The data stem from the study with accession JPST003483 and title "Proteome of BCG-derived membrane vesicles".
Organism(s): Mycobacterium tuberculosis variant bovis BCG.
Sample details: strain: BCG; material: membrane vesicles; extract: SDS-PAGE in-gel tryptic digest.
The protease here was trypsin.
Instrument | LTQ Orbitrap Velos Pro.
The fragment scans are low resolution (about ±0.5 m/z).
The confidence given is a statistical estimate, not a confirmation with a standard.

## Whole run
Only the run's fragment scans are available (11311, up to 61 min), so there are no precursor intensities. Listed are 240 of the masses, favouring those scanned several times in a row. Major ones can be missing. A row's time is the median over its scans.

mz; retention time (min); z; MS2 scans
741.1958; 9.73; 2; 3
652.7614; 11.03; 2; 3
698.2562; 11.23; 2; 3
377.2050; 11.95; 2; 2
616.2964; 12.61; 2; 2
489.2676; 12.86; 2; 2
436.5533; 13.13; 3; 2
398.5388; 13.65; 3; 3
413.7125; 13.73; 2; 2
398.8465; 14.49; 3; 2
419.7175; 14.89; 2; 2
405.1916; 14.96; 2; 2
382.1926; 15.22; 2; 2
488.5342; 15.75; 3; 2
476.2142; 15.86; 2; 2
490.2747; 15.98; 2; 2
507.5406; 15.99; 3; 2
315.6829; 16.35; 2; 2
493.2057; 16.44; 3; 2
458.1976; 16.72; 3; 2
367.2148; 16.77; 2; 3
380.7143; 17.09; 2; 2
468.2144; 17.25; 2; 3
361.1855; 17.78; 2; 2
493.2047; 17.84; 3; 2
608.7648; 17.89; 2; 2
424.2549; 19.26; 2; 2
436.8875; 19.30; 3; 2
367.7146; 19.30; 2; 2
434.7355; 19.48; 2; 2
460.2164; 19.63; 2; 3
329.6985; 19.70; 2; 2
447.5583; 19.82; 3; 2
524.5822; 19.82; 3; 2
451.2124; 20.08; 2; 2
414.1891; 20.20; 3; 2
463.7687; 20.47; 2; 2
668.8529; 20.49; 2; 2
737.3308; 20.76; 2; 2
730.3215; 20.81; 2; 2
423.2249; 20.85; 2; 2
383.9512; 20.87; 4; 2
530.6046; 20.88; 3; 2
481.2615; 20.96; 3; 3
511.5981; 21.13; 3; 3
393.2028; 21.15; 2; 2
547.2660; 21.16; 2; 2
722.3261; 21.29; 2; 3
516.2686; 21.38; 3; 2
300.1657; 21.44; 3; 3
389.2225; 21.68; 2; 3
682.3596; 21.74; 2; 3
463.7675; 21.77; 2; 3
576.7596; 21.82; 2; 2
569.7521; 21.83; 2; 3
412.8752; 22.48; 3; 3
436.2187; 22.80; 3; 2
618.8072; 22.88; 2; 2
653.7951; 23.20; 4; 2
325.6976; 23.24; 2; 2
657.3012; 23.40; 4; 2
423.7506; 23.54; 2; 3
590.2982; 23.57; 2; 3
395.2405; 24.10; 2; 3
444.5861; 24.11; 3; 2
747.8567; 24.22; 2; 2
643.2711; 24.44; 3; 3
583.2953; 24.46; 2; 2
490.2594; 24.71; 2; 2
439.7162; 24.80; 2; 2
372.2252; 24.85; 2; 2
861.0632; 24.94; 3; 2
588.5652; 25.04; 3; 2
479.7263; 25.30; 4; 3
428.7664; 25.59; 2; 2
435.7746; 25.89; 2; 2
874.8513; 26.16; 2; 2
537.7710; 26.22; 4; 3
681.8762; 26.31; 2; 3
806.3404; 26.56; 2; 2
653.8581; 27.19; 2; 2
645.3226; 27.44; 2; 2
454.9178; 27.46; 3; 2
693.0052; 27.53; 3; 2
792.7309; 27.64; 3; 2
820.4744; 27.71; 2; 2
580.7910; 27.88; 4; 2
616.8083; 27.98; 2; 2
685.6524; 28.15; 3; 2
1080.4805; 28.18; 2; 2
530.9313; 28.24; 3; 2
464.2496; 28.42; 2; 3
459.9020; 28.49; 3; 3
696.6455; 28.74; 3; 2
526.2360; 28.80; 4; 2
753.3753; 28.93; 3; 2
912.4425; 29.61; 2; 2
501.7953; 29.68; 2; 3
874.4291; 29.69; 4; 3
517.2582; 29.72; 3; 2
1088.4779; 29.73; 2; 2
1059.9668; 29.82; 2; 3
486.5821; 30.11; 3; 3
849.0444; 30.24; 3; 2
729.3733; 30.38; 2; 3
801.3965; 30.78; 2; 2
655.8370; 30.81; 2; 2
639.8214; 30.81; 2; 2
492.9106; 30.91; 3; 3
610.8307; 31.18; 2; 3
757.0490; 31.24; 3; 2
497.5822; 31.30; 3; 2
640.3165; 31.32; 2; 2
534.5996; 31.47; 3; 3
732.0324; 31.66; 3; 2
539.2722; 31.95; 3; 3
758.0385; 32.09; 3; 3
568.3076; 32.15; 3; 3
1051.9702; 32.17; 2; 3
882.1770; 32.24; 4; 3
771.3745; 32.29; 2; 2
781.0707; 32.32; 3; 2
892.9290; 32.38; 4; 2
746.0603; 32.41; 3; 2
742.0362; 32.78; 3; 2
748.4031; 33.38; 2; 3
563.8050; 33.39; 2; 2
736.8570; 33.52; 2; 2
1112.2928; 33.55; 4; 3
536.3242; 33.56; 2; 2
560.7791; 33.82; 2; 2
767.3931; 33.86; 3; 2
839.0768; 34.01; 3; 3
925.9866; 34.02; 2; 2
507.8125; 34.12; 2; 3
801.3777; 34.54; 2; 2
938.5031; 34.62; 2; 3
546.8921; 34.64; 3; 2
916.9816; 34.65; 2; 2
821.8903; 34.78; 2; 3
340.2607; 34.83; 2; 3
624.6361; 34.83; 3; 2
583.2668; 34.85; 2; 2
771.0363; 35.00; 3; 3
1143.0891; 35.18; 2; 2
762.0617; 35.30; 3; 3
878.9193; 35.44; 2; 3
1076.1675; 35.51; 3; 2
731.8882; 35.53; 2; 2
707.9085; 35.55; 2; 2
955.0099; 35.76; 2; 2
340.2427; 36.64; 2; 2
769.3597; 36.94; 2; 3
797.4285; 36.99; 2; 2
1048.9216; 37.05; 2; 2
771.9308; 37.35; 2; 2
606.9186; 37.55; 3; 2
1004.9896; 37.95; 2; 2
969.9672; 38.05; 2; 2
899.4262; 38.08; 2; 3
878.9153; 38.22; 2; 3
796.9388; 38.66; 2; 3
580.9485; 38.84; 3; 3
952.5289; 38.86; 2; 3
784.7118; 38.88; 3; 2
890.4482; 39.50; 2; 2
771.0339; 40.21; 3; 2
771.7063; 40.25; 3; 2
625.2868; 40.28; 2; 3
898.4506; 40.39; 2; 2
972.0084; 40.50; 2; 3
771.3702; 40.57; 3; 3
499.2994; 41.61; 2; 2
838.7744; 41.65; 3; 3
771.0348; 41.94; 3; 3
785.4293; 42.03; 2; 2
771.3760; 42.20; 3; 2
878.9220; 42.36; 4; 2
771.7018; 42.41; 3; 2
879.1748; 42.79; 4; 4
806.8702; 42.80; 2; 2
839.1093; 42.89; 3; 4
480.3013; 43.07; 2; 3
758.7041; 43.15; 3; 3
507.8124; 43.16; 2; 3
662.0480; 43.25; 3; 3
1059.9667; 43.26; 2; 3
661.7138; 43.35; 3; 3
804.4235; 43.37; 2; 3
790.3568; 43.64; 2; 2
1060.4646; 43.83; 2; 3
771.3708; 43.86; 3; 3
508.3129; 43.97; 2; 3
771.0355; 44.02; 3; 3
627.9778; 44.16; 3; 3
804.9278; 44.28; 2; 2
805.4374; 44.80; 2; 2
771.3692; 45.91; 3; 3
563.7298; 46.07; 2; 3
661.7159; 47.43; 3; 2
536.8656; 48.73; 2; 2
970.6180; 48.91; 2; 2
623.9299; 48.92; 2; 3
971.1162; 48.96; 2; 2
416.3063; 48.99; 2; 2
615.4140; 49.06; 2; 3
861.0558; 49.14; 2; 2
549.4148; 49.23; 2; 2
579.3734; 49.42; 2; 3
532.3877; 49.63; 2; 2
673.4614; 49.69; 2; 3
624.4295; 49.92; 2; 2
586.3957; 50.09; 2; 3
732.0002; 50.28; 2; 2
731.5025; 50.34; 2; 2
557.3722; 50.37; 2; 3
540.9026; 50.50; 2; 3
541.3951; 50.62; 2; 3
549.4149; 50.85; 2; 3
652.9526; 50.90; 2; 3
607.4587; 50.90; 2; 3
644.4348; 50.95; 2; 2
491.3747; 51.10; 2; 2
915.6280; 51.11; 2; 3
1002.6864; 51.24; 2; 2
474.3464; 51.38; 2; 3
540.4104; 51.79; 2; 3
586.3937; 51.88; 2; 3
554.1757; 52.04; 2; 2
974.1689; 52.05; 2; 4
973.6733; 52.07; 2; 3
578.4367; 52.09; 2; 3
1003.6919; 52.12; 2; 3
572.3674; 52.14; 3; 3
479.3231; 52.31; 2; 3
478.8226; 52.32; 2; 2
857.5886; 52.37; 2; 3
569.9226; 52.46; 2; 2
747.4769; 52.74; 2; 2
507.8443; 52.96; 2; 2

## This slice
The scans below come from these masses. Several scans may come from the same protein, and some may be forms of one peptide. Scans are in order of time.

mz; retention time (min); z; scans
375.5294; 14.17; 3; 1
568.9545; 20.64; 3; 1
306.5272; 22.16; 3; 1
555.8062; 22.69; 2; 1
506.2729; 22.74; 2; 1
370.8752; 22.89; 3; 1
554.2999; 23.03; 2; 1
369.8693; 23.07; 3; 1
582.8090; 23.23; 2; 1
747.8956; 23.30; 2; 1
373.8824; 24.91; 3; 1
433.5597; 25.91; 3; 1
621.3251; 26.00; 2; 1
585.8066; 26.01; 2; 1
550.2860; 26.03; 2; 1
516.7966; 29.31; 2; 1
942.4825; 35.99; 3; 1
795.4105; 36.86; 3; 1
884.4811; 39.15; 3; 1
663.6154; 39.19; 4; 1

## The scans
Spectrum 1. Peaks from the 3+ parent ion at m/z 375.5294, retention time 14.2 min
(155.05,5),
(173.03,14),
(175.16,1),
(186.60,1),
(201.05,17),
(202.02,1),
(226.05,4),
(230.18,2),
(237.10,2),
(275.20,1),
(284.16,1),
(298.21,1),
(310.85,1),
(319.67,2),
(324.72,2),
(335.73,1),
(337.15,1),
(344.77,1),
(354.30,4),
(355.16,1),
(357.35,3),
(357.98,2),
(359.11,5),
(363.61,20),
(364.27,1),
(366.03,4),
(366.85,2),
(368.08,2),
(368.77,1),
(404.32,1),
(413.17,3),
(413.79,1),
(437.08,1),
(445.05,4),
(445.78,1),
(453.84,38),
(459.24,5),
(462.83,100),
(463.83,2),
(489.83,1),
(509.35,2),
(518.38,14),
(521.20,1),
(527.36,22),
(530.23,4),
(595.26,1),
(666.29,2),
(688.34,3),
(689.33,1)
Identified fragments:
459.24	y4
530.23	y5
688.34	y7
413.17	y8^2+
462.83	y9^2+
527.36	y10^2+
201.05	b2
354.30	y3-H2O
453.84	y9-H2O^2+
518.38	y10-H2O^2+
173.03	a2
355.16	y3-H2O isotope
689.33	y7 isotope
Putative IDs: {"AEVHGTASPQK": 0.99}

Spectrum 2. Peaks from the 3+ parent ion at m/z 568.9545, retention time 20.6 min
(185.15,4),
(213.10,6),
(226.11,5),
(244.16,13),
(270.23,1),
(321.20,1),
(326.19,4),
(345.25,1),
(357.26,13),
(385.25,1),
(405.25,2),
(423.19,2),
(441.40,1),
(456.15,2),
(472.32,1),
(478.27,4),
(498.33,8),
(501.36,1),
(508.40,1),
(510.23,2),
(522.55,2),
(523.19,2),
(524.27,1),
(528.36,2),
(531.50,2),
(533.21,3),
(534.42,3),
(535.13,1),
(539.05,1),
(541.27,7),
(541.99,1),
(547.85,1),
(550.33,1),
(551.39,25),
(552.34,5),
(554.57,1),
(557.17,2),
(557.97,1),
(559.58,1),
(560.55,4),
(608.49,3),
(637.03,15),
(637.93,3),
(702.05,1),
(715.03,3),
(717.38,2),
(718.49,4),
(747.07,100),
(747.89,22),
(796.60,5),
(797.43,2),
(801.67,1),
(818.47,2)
Identified fragments:
637.03	y11^2+
718.49	y12^2+
747.07	y13^2+
498.33	y13^3+
796.60	y14^2+
213.10	b2
185.15	a2
Putative IDs: {"LVGYGISNM[+15.9949]QHGEKR": 0.99}

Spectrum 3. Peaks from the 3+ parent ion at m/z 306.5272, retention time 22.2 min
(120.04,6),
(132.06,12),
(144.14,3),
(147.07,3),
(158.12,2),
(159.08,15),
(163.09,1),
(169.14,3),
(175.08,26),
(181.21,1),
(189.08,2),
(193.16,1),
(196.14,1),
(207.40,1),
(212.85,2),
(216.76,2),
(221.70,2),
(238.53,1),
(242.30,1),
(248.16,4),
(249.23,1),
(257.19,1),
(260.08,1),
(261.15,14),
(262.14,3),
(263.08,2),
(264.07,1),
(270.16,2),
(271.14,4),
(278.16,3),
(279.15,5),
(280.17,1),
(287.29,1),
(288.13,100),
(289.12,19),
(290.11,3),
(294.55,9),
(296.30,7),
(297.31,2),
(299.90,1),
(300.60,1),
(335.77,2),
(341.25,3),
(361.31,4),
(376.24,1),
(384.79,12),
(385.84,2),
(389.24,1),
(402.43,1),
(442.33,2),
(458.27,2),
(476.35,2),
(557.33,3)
Identified fragments:
147.07	y1
248.16	y2
361.31	y3
288.13	b2
557.33	b5
279.15	b5^2+
384.79	y7-H2O^2+
341.25	b3-H2O
Putative IDs: {"MRAVVITK": 0.98}

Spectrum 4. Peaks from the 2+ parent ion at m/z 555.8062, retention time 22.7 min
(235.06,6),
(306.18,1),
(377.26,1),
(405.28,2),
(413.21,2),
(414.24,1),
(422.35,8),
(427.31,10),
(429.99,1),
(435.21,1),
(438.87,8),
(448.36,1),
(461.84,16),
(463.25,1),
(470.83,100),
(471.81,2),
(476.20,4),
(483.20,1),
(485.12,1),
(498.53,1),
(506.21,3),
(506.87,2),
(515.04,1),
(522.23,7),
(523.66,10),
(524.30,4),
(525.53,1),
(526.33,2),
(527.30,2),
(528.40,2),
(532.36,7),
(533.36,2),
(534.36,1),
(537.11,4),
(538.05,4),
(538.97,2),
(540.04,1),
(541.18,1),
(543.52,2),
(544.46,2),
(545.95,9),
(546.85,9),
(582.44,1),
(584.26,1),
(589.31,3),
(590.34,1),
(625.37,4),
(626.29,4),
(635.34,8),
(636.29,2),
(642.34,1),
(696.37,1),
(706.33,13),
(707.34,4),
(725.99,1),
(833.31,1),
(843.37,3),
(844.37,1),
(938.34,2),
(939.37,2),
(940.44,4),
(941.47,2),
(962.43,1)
Identified fragments:
522.23	y4
635.34	y5
706.33	y6
843.37	y7
422.35	y7^2+
940.44	y8
470.83	y8^2+
506.21	y9^2+
405.28	b4
476.20	b5
589.31	b6
413.21	y7-H2O^2+
461.84	y8-H2O^2+
590.34	b6 isotope
636.29	y5 isotope
707.34	y6 isotope
844.37	y7 isotope
941.47	y8 isotope
Putative IDs: {"VAPHALSM[+15.9949]LR": 0.99}

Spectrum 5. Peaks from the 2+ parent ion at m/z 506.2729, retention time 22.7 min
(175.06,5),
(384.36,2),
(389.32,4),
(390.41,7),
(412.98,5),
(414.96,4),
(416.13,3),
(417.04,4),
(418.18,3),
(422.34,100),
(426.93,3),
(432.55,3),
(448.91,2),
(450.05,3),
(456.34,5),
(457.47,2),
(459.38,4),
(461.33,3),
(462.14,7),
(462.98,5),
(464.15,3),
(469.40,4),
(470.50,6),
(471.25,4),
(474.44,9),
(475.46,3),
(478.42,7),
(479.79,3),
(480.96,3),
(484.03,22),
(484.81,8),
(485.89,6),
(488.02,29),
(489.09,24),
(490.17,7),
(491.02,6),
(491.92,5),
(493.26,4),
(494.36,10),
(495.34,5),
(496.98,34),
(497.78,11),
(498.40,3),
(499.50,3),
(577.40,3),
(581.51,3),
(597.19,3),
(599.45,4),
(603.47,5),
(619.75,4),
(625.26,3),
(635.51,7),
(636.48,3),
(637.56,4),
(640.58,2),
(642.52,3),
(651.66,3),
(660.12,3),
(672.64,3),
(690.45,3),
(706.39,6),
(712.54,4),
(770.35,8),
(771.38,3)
Identified fragments:
175.06	y1
422.34	y7^2+
577.40	b6
496.98	precursor-H2O^2+
Putative IDs: {"APHALSM[+15.9949]LR": 0.99}

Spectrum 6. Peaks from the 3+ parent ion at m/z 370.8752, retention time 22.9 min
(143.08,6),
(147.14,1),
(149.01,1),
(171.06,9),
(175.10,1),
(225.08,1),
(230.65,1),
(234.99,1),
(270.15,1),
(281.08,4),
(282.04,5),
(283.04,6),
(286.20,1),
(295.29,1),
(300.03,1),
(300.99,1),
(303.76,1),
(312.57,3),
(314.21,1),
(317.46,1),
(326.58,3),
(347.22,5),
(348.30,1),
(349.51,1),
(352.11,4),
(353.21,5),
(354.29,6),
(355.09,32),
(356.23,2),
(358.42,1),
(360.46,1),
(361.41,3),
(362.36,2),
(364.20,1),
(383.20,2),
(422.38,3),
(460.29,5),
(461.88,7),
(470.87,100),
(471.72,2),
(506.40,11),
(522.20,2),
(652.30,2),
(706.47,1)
Same neutral mass as scan 4, in a different charge state and at about the same time. Shared peaks include that scan's y7^2+, y8^2+ and y9^2+.
Identified fragments:
422.38	y7^2+
282.04	y7^3+
470.87	y8^2+
506.40	y9^2+
171.06	b2
461.88	y8-H2O^2+
143.08	a2
Putative IDs: {"VAPHALSM[+15.9949]LR": 0.99}

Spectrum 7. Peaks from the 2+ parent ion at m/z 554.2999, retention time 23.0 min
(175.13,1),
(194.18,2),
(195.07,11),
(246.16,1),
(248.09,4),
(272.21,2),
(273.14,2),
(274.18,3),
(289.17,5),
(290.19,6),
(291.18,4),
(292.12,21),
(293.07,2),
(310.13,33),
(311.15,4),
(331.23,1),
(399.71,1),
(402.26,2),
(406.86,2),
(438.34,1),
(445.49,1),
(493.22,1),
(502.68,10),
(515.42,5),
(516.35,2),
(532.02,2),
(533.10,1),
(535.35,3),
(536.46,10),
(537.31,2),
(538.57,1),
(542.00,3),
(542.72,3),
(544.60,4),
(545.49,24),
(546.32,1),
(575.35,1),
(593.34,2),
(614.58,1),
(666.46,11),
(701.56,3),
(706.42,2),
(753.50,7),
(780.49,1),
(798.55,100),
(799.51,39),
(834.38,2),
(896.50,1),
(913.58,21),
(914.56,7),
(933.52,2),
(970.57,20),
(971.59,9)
Identified fragments:
274.18	y2
402.26	y3
515.42	y4
701.56	y6
798.55	y7
913.58	y8
970.57	y9
195.07	b2
310.13	b3
593.34	b6
706.42	b7
933.52	b9
292.12	b3-H2O
545.49	precursor-H2O^2+
516.35	y4 isotope
799.51	y7 isotope
914.56	y8 isotope
971.59	y9 isotope
Putative IDs: {"HGDPSVLQVR": 0.99}

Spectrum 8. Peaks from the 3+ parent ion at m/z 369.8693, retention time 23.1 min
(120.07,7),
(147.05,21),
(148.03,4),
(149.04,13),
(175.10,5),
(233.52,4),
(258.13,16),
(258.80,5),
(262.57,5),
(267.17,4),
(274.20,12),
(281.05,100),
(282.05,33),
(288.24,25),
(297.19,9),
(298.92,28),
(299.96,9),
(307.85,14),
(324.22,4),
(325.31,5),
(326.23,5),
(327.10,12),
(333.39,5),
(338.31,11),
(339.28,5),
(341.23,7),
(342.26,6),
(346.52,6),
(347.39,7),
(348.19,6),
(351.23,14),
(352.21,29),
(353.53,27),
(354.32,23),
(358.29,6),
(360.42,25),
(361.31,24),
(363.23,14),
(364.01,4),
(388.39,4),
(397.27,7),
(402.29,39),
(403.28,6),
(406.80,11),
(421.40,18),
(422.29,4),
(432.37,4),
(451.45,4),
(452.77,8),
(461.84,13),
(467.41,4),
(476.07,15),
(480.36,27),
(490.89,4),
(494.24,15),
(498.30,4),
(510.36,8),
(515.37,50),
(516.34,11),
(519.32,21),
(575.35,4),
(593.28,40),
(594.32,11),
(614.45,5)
Same neutral mass as scan 7, in a different charge state and at about the same time. Recurring here: that scan's b6, y2, y3 and y4.
Identified fragments:
175.10	y1
274.20	y2
402.29	y3
515.37	y4
614.45	y5
307.85	y5^2+
351.23	y6^2+
494.24	b5
593.28	b6
297.19	b6^2+
467.41	b9^2+
498.30	y4-NH3
288.24	b6-H2O^2+
403.28	y3 isotope
516.34	y4 isotope
594.32	b6 isotope
Putative IDs: {"HGDPSVLQVR": 0.98}

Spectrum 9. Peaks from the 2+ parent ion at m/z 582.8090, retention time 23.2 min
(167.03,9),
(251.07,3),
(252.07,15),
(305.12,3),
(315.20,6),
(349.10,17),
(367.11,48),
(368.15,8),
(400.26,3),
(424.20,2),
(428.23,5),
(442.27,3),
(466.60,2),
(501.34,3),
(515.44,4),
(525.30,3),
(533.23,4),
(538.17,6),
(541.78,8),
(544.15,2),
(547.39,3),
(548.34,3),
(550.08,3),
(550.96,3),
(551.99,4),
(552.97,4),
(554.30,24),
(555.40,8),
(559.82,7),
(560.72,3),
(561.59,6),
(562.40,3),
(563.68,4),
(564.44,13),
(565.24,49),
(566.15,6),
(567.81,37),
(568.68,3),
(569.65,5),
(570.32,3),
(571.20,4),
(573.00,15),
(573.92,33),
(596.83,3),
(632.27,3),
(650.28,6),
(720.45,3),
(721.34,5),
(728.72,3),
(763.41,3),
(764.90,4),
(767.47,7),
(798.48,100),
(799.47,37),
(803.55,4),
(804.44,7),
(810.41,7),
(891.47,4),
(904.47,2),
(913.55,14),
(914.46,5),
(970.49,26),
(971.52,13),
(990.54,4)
Against scan 7, the neutral mass is about 57.02 Da heavier. The peaks in common include scan 7's y4, y7, y8 and y9. Shifted by that mass: that scan's b2 to 252.07, b3 to 367.11, b6 to 650.28, b7 to 763.41, b9 to 990.54.
Identified fragments:
515.44	y4
798.48	y7
913.55	y8
970.49	y9
252.07	b2
367.11	b3
650.28	b6
763.41	b7
891.47	b8
990.54	b9
349.10	b3-H2O
533.23	b5-H2O
632.27	b6-H2O
167.03	a1
573.92	precursor-H2O^2+
368.15	b3 isotope
799.47	y7 isotope
914.46	y8 isotope
971.52	y9 isotope
Putative IDs: {"H[+57.0215]GDPSVLQVR": 0.75, "[+57.0215]-HGDPSVLQVR": 0.10}
Same sequence; the site is what is uncertain.

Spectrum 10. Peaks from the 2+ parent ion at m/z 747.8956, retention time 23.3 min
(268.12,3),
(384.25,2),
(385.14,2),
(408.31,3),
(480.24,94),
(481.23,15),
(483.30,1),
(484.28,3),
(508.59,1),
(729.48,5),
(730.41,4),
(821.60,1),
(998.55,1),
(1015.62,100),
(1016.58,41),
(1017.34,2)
Identified fragments:
1015.62	y10
268.12	b2
480.24	b4
998.55	y10-NH3
481.23	b4 isotope
1016.58	y10 isotope
Putative IDs: {"[-17.0265]-QRPDPPPPGPGQLR": 0.60}

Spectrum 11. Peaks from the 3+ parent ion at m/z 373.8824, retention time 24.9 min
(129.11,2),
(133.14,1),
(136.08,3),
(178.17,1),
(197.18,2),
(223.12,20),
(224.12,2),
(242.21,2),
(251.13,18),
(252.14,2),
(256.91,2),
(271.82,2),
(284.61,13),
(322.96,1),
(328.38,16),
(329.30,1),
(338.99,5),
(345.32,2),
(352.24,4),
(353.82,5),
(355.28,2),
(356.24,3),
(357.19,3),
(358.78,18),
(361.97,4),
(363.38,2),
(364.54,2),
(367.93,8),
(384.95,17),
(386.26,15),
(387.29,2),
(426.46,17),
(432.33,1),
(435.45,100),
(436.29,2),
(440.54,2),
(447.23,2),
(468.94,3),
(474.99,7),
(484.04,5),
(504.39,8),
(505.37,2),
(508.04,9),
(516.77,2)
Identified fragments:
386.26	y4
271.82	y5^2+
328.38	y6^2+
384.95	y7^2+
435.45	y8^2+
251.13	b2
352.24	b3
426.46	y8-H2O^2+
508.04	y9-H2O^2+
447.23	b4-H2O
358.78	b6-H2O^2+
223.12	a2
136.08	imm(Y)
387.29	y4 isotope
Putative IDs: {"SYTLLRPGGR": 0.99}

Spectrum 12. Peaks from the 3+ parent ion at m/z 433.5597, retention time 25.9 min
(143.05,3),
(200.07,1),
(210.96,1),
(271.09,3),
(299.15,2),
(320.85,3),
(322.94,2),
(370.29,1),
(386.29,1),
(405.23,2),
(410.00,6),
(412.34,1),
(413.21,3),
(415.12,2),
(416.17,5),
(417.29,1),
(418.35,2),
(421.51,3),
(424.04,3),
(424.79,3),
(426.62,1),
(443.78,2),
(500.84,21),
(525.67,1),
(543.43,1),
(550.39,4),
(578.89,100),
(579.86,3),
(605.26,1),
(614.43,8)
Identified fragments:
443.78	y7^2+
500.84	y8^2+
550.39	y9^2+
578.89	y10^2+
143.05	b2
299.15	b4
413.21	b5
Putative IDs: {"AAGVNFADH[+57.0215]LAR": 0.50, "AAGVNFAD[+57.0215]HLAR": 0.05}
Same sequence; the site is what is uncertain.

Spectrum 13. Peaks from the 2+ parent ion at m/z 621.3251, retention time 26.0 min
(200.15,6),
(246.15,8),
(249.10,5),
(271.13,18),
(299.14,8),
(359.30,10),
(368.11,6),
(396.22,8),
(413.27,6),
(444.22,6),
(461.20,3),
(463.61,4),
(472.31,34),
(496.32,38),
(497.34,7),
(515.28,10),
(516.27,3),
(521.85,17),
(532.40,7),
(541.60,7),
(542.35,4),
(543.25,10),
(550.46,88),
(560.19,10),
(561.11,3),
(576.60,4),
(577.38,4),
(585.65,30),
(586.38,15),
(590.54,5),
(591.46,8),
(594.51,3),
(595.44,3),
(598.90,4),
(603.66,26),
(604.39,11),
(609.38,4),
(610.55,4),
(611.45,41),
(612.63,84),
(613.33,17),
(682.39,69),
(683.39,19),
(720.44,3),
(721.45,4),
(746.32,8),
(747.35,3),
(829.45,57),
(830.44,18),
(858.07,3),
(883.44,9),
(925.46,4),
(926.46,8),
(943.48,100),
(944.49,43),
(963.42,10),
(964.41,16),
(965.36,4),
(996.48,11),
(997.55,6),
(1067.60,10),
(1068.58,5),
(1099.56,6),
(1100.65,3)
Identified fragments:
246.15	y2
359.30	y3
496.32	y4
611.45	y5
682.39	y6
829.45	y7
943.48	y8
472.31	y8^2+
521.85	y9^2+
1099.56	y10
550.46	y10^2+
585.65	y11^2+
200.15	b3
299.14	b4
413.27	b5
560.19	b6
746.32	b8
883.44	b9
996.48	b10
1067.60	b11
925.46	y8-H2O
926.46	y8-NH3
396.22	b5-NH3
542.35	b6-H2O
543.25	b6-NH3
613.33	b7-H2O
271.13	a4
532.40	a6
612.63	precursor-H2O^2+
497.34	y4 isotope
561.11	b6 isotope
683.39	y6 isotope
747.35	b8 isotope
830.44	y7 isotope
944.49	y8 isotope
997.55	b10 isotope
1068.58	b11 isotope
1100.65	y10 isotope
Putative IDs: {"AAGVNFADHLAR": 0.99}

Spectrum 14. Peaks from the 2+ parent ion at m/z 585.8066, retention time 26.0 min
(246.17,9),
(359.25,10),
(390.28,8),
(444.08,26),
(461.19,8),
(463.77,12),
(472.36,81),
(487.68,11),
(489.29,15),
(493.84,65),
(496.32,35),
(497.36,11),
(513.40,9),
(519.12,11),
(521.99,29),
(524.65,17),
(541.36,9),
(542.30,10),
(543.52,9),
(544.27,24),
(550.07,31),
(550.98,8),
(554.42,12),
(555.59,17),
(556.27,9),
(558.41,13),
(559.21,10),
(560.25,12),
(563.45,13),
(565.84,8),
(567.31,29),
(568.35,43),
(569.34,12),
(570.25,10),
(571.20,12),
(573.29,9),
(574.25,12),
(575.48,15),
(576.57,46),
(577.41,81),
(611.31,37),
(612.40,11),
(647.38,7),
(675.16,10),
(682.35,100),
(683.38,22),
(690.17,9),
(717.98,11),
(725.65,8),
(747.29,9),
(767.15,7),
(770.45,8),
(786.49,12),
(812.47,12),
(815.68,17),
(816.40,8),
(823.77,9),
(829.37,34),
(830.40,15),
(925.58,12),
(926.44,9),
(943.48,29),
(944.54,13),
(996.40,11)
Relative to scan 13, the neutral mass is about 71.04 Da lighter. Shared peaks include scan 13's y3, y4, y5, y6, y7, y8, y8^2+ and y9^2+. Moved by the same mass: that scan's b6 to 489.29 (b5 here), b11 to 996.40 (b10 here).
Identified fragments:
246.17	y2
359.25	y3
496.32	y4
611.31	y5
682.35	y6
829.37	y7
943.48	y8
472.36	y8^2+
521.99	y9^2+
489.29	b5
560.25	b6
996.40	b10
542.30	b6-H2O
647.38	a7
812.47	b8 or y7-NH3
576.57	precursor-H2O^2+
497.36	y4 isotope
612.40	y5 isotope
683.38	y6 isotope
830.40	y7 isotope
944.54	y8 isotope
Putative IDs: {"AGVNFADHLAR": 0.99}

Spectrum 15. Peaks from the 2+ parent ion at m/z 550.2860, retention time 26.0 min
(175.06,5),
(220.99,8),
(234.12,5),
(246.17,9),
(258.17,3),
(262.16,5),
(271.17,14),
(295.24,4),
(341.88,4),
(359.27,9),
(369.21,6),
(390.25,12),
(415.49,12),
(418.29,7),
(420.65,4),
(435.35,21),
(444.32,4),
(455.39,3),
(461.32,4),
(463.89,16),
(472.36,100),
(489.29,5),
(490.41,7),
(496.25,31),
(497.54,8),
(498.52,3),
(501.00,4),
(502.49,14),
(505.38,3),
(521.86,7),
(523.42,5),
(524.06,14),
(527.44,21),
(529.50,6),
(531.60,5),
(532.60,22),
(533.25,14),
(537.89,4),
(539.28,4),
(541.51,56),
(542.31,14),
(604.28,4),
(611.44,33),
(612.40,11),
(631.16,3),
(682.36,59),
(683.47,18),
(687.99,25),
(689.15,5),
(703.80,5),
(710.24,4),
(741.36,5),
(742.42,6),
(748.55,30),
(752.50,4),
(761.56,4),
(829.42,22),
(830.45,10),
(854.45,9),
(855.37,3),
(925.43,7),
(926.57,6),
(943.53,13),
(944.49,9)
Relative to scan 14, the neutral mass is about 71.04 Da lighter. Shared peaks include that scan's y3, y4, y5, y6, y7, y8, y8^2+ and y9^2+. Shifted by that mass: that scan's b5 to 418.29 (b4 here), b6 to 489.29 (b5 here), b10 to 925.43 (b9 here).
Identified fragments:
175.06	y1
246.17	y2
359.27	y3
496.25	y4
611.44	y5
682.36	y6
829.42	y7
415.49	y7^2+
943.53	y8
472.36	y8^2+
521.86	y9^2+
271.17	b3
418.29	b4
489.29	b5
604.28	b6
741.36	b7
854.45	b8
925.43	b9
390.25	a4
461.32	a5
541.51	precursor-H2O^2+
612.40	y5 isotope
683.47	y6 isotope
830.45	y7 isotope
855.37	b8 isotope
944.49	y8 isotope
Putative IDs: {"GVNFADHLAR": 0.99}

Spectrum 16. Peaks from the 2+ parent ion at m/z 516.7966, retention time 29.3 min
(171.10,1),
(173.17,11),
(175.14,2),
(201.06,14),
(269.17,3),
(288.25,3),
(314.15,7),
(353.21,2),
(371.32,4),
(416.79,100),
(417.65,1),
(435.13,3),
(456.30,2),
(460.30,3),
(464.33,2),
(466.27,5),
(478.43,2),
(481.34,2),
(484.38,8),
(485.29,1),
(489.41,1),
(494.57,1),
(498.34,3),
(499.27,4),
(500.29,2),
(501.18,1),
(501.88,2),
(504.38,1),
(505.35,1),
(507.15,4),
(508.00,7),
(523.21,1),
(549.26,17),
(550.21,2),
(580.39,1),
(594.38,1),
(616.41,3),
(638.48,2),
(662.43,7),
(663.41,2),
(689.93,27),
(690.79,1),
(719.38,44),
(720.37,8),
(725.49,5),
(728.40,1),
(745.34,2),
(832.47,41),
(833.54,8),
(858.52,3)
Identified fragments:
288.25	y2
435.13	y3
549.26	y4
662.43	y5
719.38	y6
832.47	y7
416.79	y7^2+
201.06	b2
314.15	b3
371.32	b4
484.38	b5
858.52	b8
173.17	a2
456.30	a5
508.00	precursor-H2O^2+
485.29	b5 isotope
550.21	y4 isotope
663.41	y5 isotope
720.37	y6 isotope
833.54	y7 isotope
Putative IDs: {"TVIGLNM[+15.9949]LR": 0.99}

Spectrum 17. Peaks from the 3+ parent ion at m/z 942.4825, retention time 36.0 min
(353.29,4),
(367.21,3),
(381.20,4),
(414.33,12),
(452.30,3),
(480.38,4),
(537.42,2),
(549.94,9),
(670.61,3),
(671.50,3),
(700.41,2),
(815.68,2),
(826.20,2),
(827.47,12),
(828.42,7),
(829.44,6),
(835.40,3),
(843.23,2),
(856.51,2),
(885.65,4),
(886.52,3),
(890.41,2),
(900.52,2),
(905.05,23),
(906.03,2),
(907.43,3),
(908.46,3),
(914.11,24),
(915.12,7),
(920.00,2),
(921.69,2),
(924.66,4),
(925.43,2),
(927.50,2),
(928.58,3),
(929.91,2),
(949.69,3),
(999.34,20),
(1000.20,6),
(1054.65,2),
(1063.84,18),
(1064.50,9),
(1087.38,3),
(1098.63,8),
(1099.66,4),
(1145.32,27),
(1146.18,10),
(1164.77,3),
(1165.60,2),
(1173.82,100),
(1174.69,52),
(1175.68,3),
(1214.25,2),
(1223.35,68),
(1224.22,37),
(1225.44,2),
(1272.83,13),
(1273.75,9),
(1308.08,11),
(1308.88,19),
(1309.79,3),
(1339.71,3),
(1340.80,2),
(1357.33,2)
Identified fragments:
827.47	y7
414.33	y7^2+
1098.63	y10
549.94	y10^2+
885.65	y17^2+
914.11	y18^2+
949.69	y19^2+
999.34	y20^2+
1063.84	y21^2+
1145.32	y22^2+
1173.82	y23^2+
1223.35	y24^2+
1272.83	y25^2+
1308.08	y26^2+
381.20	b4
480.38	b5
537.42	b6
700.41	b7
928.58	b9
353.29	a4
452.30	a5
900.52	a9
905.05	y18-H2O^2+ or y27^3+
828.42	y7 isotope
1099.66	y10 isotope
Putative IDs: {"LPAVVGYEVAGTVEAVGDGVDPNRVGER": 0.90}

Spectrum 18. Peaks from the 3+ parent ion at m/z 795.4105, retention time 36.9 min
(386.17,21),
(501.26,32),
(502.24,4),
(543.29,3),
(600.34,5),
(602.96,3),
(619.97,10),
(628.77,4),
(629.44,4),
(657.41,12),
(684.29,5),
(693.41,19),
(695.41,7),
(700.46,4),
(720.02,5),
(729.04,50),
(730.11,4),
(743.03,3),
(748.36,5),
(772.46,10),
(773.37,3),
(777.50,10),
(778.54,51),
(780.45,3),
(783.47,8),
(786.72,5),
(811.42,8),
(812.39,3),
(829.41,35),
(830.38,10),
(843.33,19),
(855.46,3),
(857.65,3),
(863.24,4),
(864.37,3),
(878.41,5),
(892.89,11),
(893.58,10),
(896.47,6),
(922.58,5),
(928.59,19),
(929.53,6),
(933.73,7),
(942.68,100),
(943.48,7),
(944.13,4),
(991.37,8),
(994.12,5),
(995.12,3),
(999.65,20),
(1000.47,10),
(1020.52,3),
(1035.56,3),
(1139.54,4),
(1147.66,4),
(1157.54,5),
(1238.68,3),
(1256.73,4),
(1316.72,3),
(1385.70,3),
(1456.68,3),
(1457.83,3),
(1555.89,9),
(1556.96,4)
Compared with scan 17, the neutral mass is about 441.22 Da lighter. The peaks in common include that scan's b7. Moved by the same mass, divided by the ion's charge: scan 17's y7 to 386.17 (y3 here), y10 to 657.41 (y6 here), y21^2+ to 843.33 (y17^2+ here).
Identified fragments:
386.17	y3
501.26	y4
600.34	y5
657.41	y6
772.46	y7
829.41	y8
1385.70	y14
1456.68	y15
843.33	y17^2+
700.46	b7
1256.73	b13
892.89	b19^2+
942.68	b20^2+
619.97	b13-H2O^2+
991.37	b21-H2O^2+
693.41	y14^2+ or b14^2+
729.04	y15^2+ or b15^2+
778.54	y16^2+ or b16^2+
928.59	b9 or y9
999.65	b10 or y10
1555.89	y16 or b16
502.24	y4 isotope
773.37	y7 isotope
830.38	y8 isotope
1457.83	y15 isotope
Putative IDs: {"LPAVVGYEVAGTVEAVGDGVDPNR": 0.99}

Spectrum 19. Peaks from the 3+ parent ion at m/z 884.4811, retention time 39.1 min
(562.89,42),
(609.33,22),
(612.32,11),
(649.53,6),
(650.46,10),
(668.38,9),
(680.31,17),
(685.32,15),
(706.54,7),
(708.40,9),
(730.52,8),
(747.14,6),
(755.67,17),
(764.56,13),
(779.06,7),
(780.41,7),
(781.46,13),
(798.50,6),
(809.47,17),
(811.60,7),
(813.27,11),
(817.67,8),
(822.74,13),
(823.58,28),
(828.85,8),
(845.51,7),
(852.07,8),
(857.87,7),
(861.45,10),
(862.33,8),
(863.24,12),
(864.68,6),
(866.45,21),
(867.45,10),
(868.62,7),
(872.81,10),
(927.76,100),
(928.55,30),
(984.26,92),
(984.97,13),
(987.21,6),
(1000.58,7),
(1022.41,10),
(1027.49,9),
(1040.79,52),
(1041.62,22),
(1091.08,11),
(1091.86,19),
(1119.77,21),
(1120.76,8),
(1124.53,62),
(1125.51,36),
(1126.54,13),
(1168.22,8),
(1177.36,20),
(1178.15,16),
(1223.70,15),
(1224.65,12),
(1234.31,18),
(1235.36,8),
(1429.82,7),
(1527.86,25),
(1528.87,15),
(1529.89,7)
Identified fragments:
609.33	y5
680.31	y6
809.47	y7
1027.49	y9
1124.53	y10
562.89	y10^2+
1223.70	y11
612.32	y11^2+
822.74	y15^2+
927.76	y17^2+
984.26	y18^2+
1040.79	y19^2+
1091.08	y20^2+
1119.77	y21^2+
1177.36	y22^2+
1234.31	y23^2+
685.32	b7
798.50	b8
1527.86	b15
764.56	b15^2+
1022.41	b20^2+
1168.22	y22-H2O^2+
780.41	b8-H2O
781.46	b8-NH3
649.53	b13-H2O^2+
755.67	b15-H2O^2+
813.27	b16^2+ or y15-H2O^2+
1125.51	y10 isotope
1224.65	y11 isotope
1528.87	b15 isotope
Putative IDs: {"ALNDGTILPIVHAIVPFAEAPEAHR": 0.99}

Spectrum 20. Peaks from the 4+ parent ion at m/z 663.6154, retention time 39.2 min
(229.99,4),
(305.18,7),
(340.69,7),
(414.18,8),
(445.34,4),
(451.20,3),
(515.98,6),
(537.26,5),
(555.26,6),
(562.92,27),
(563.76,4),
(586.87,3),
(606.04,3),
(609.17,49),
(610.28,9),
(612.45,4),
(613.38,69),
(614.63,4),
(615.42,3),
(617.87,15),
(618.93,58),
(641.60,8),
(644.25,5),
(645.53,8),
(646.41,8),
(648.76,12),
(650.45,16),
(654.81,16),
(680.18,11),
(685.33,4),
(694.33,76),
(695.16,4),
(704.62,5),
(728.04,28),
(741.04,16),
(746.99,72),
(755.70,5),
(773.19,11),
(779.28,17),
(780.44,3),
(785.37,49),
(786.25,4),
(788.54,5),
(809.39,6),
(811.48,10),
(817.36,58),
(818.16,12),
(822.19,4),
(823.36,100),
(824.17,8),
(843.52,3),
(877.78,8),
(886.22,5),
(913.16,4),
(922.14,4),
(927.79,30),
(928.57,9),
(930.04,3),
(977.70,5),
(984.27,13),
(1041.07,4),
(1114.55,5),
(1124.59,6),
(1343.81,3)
The same neutral mass as scan 19, at another charge and at about the same time. Recurring here: that scan's y5, y6, y7, y10, y10^2+, y11^2+, y17^2+ and y18^2+.
Identified fragments:
609.17	y5
305.18	y5^2+
680.18	y6
340.69	y6^2+
809.39	y7
1124.59	y10
562.92	y10^2+
612.45	y11^2+
704.62	y13^2+
773.19	y14^2+
927.79	y17^2+
618.93	y17^3+
984.27	y18^2+
694.33	y19^3+
728.04	y20^3+
746.99	y21^3+
785.37	y22^3+
823.36	y23^3+
414.18	b4
685.33	b7
922.14	b18^2+
779.28	y22-H2O^3+
555.26	b6-NH3
610.28	y5 isotope
Putative IDs: {"ALNDGTILPIVHAIVPFAEAPEAHR": 0.99}

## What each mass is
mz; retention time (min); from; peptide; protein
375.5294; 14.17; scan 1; AEVHGTASPQK; fadB5
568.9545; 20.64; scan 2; LVGYGISNM[+15.9949]QHGEKR; fadB5
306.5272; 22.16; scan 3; MRAVVITK; fadB5
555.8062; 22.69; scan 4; VAPHALSM[+15.9949]LR; fadB5
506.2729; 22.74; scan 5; APHALSM[+15.9949]LR; fadB5
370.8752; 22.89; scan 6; VAPHALSM[+15.9949]LR; fadB5
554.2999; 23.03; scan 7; HGDPSVLQVR; fadB5
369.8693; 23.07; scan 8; HGDPSVLQVR; fadB5
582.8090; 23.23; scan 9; H[+57.0215]GDPSVLQVR (site uncertain); fadB5
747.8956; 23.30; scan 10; [-17.0265]-QRPDPPPPGPGQLR (uncertain); fadB5, if the peptide is right
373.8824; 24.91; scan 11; SYTLLRPGGR; fadB5
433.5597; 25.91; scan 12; AAGVNFADH[+57.0215]LAR (only a guess); fadB5, if the peptide is right
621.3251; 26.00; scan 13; AAGVNFADHLAR; fadB5
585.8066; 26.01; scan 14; AGVNFADHLAR; fadB5
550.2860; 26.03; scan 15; GVNFADHLAR; fadB5
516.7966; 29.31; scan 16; TVIGLNM[+15.9949]LR; fadB5
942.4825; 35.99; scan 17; LPAVVGYEVAGTVEAVGDGVDPNRVGER; fadB5
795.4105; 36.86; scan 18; LPAVVGYEVAGTVEAVGDGVDPNR; fadB5
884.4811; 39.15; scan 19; ALNDGTILPIVHAIVPFAEAPEAHR; fadB5
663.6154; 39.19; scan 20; ALNDGTILPIVHAIVPFAEAPEAHR; fadB5

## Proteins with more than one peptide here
- Scans 1, 2, 3, 4, 5, 6, 7, 8, 9, 11, 13, 14, 15, 16, 17, 18, 19 and 20: 14 peptides of Oxidoreductase (fadB5, A0A655J730). These scans cover residues 106-123, 142-153, 163-190, 271-281, 323-347, 352-361, 374-382 and 400-424 of its 439 residues. Scans 10 and 12 may belong here too.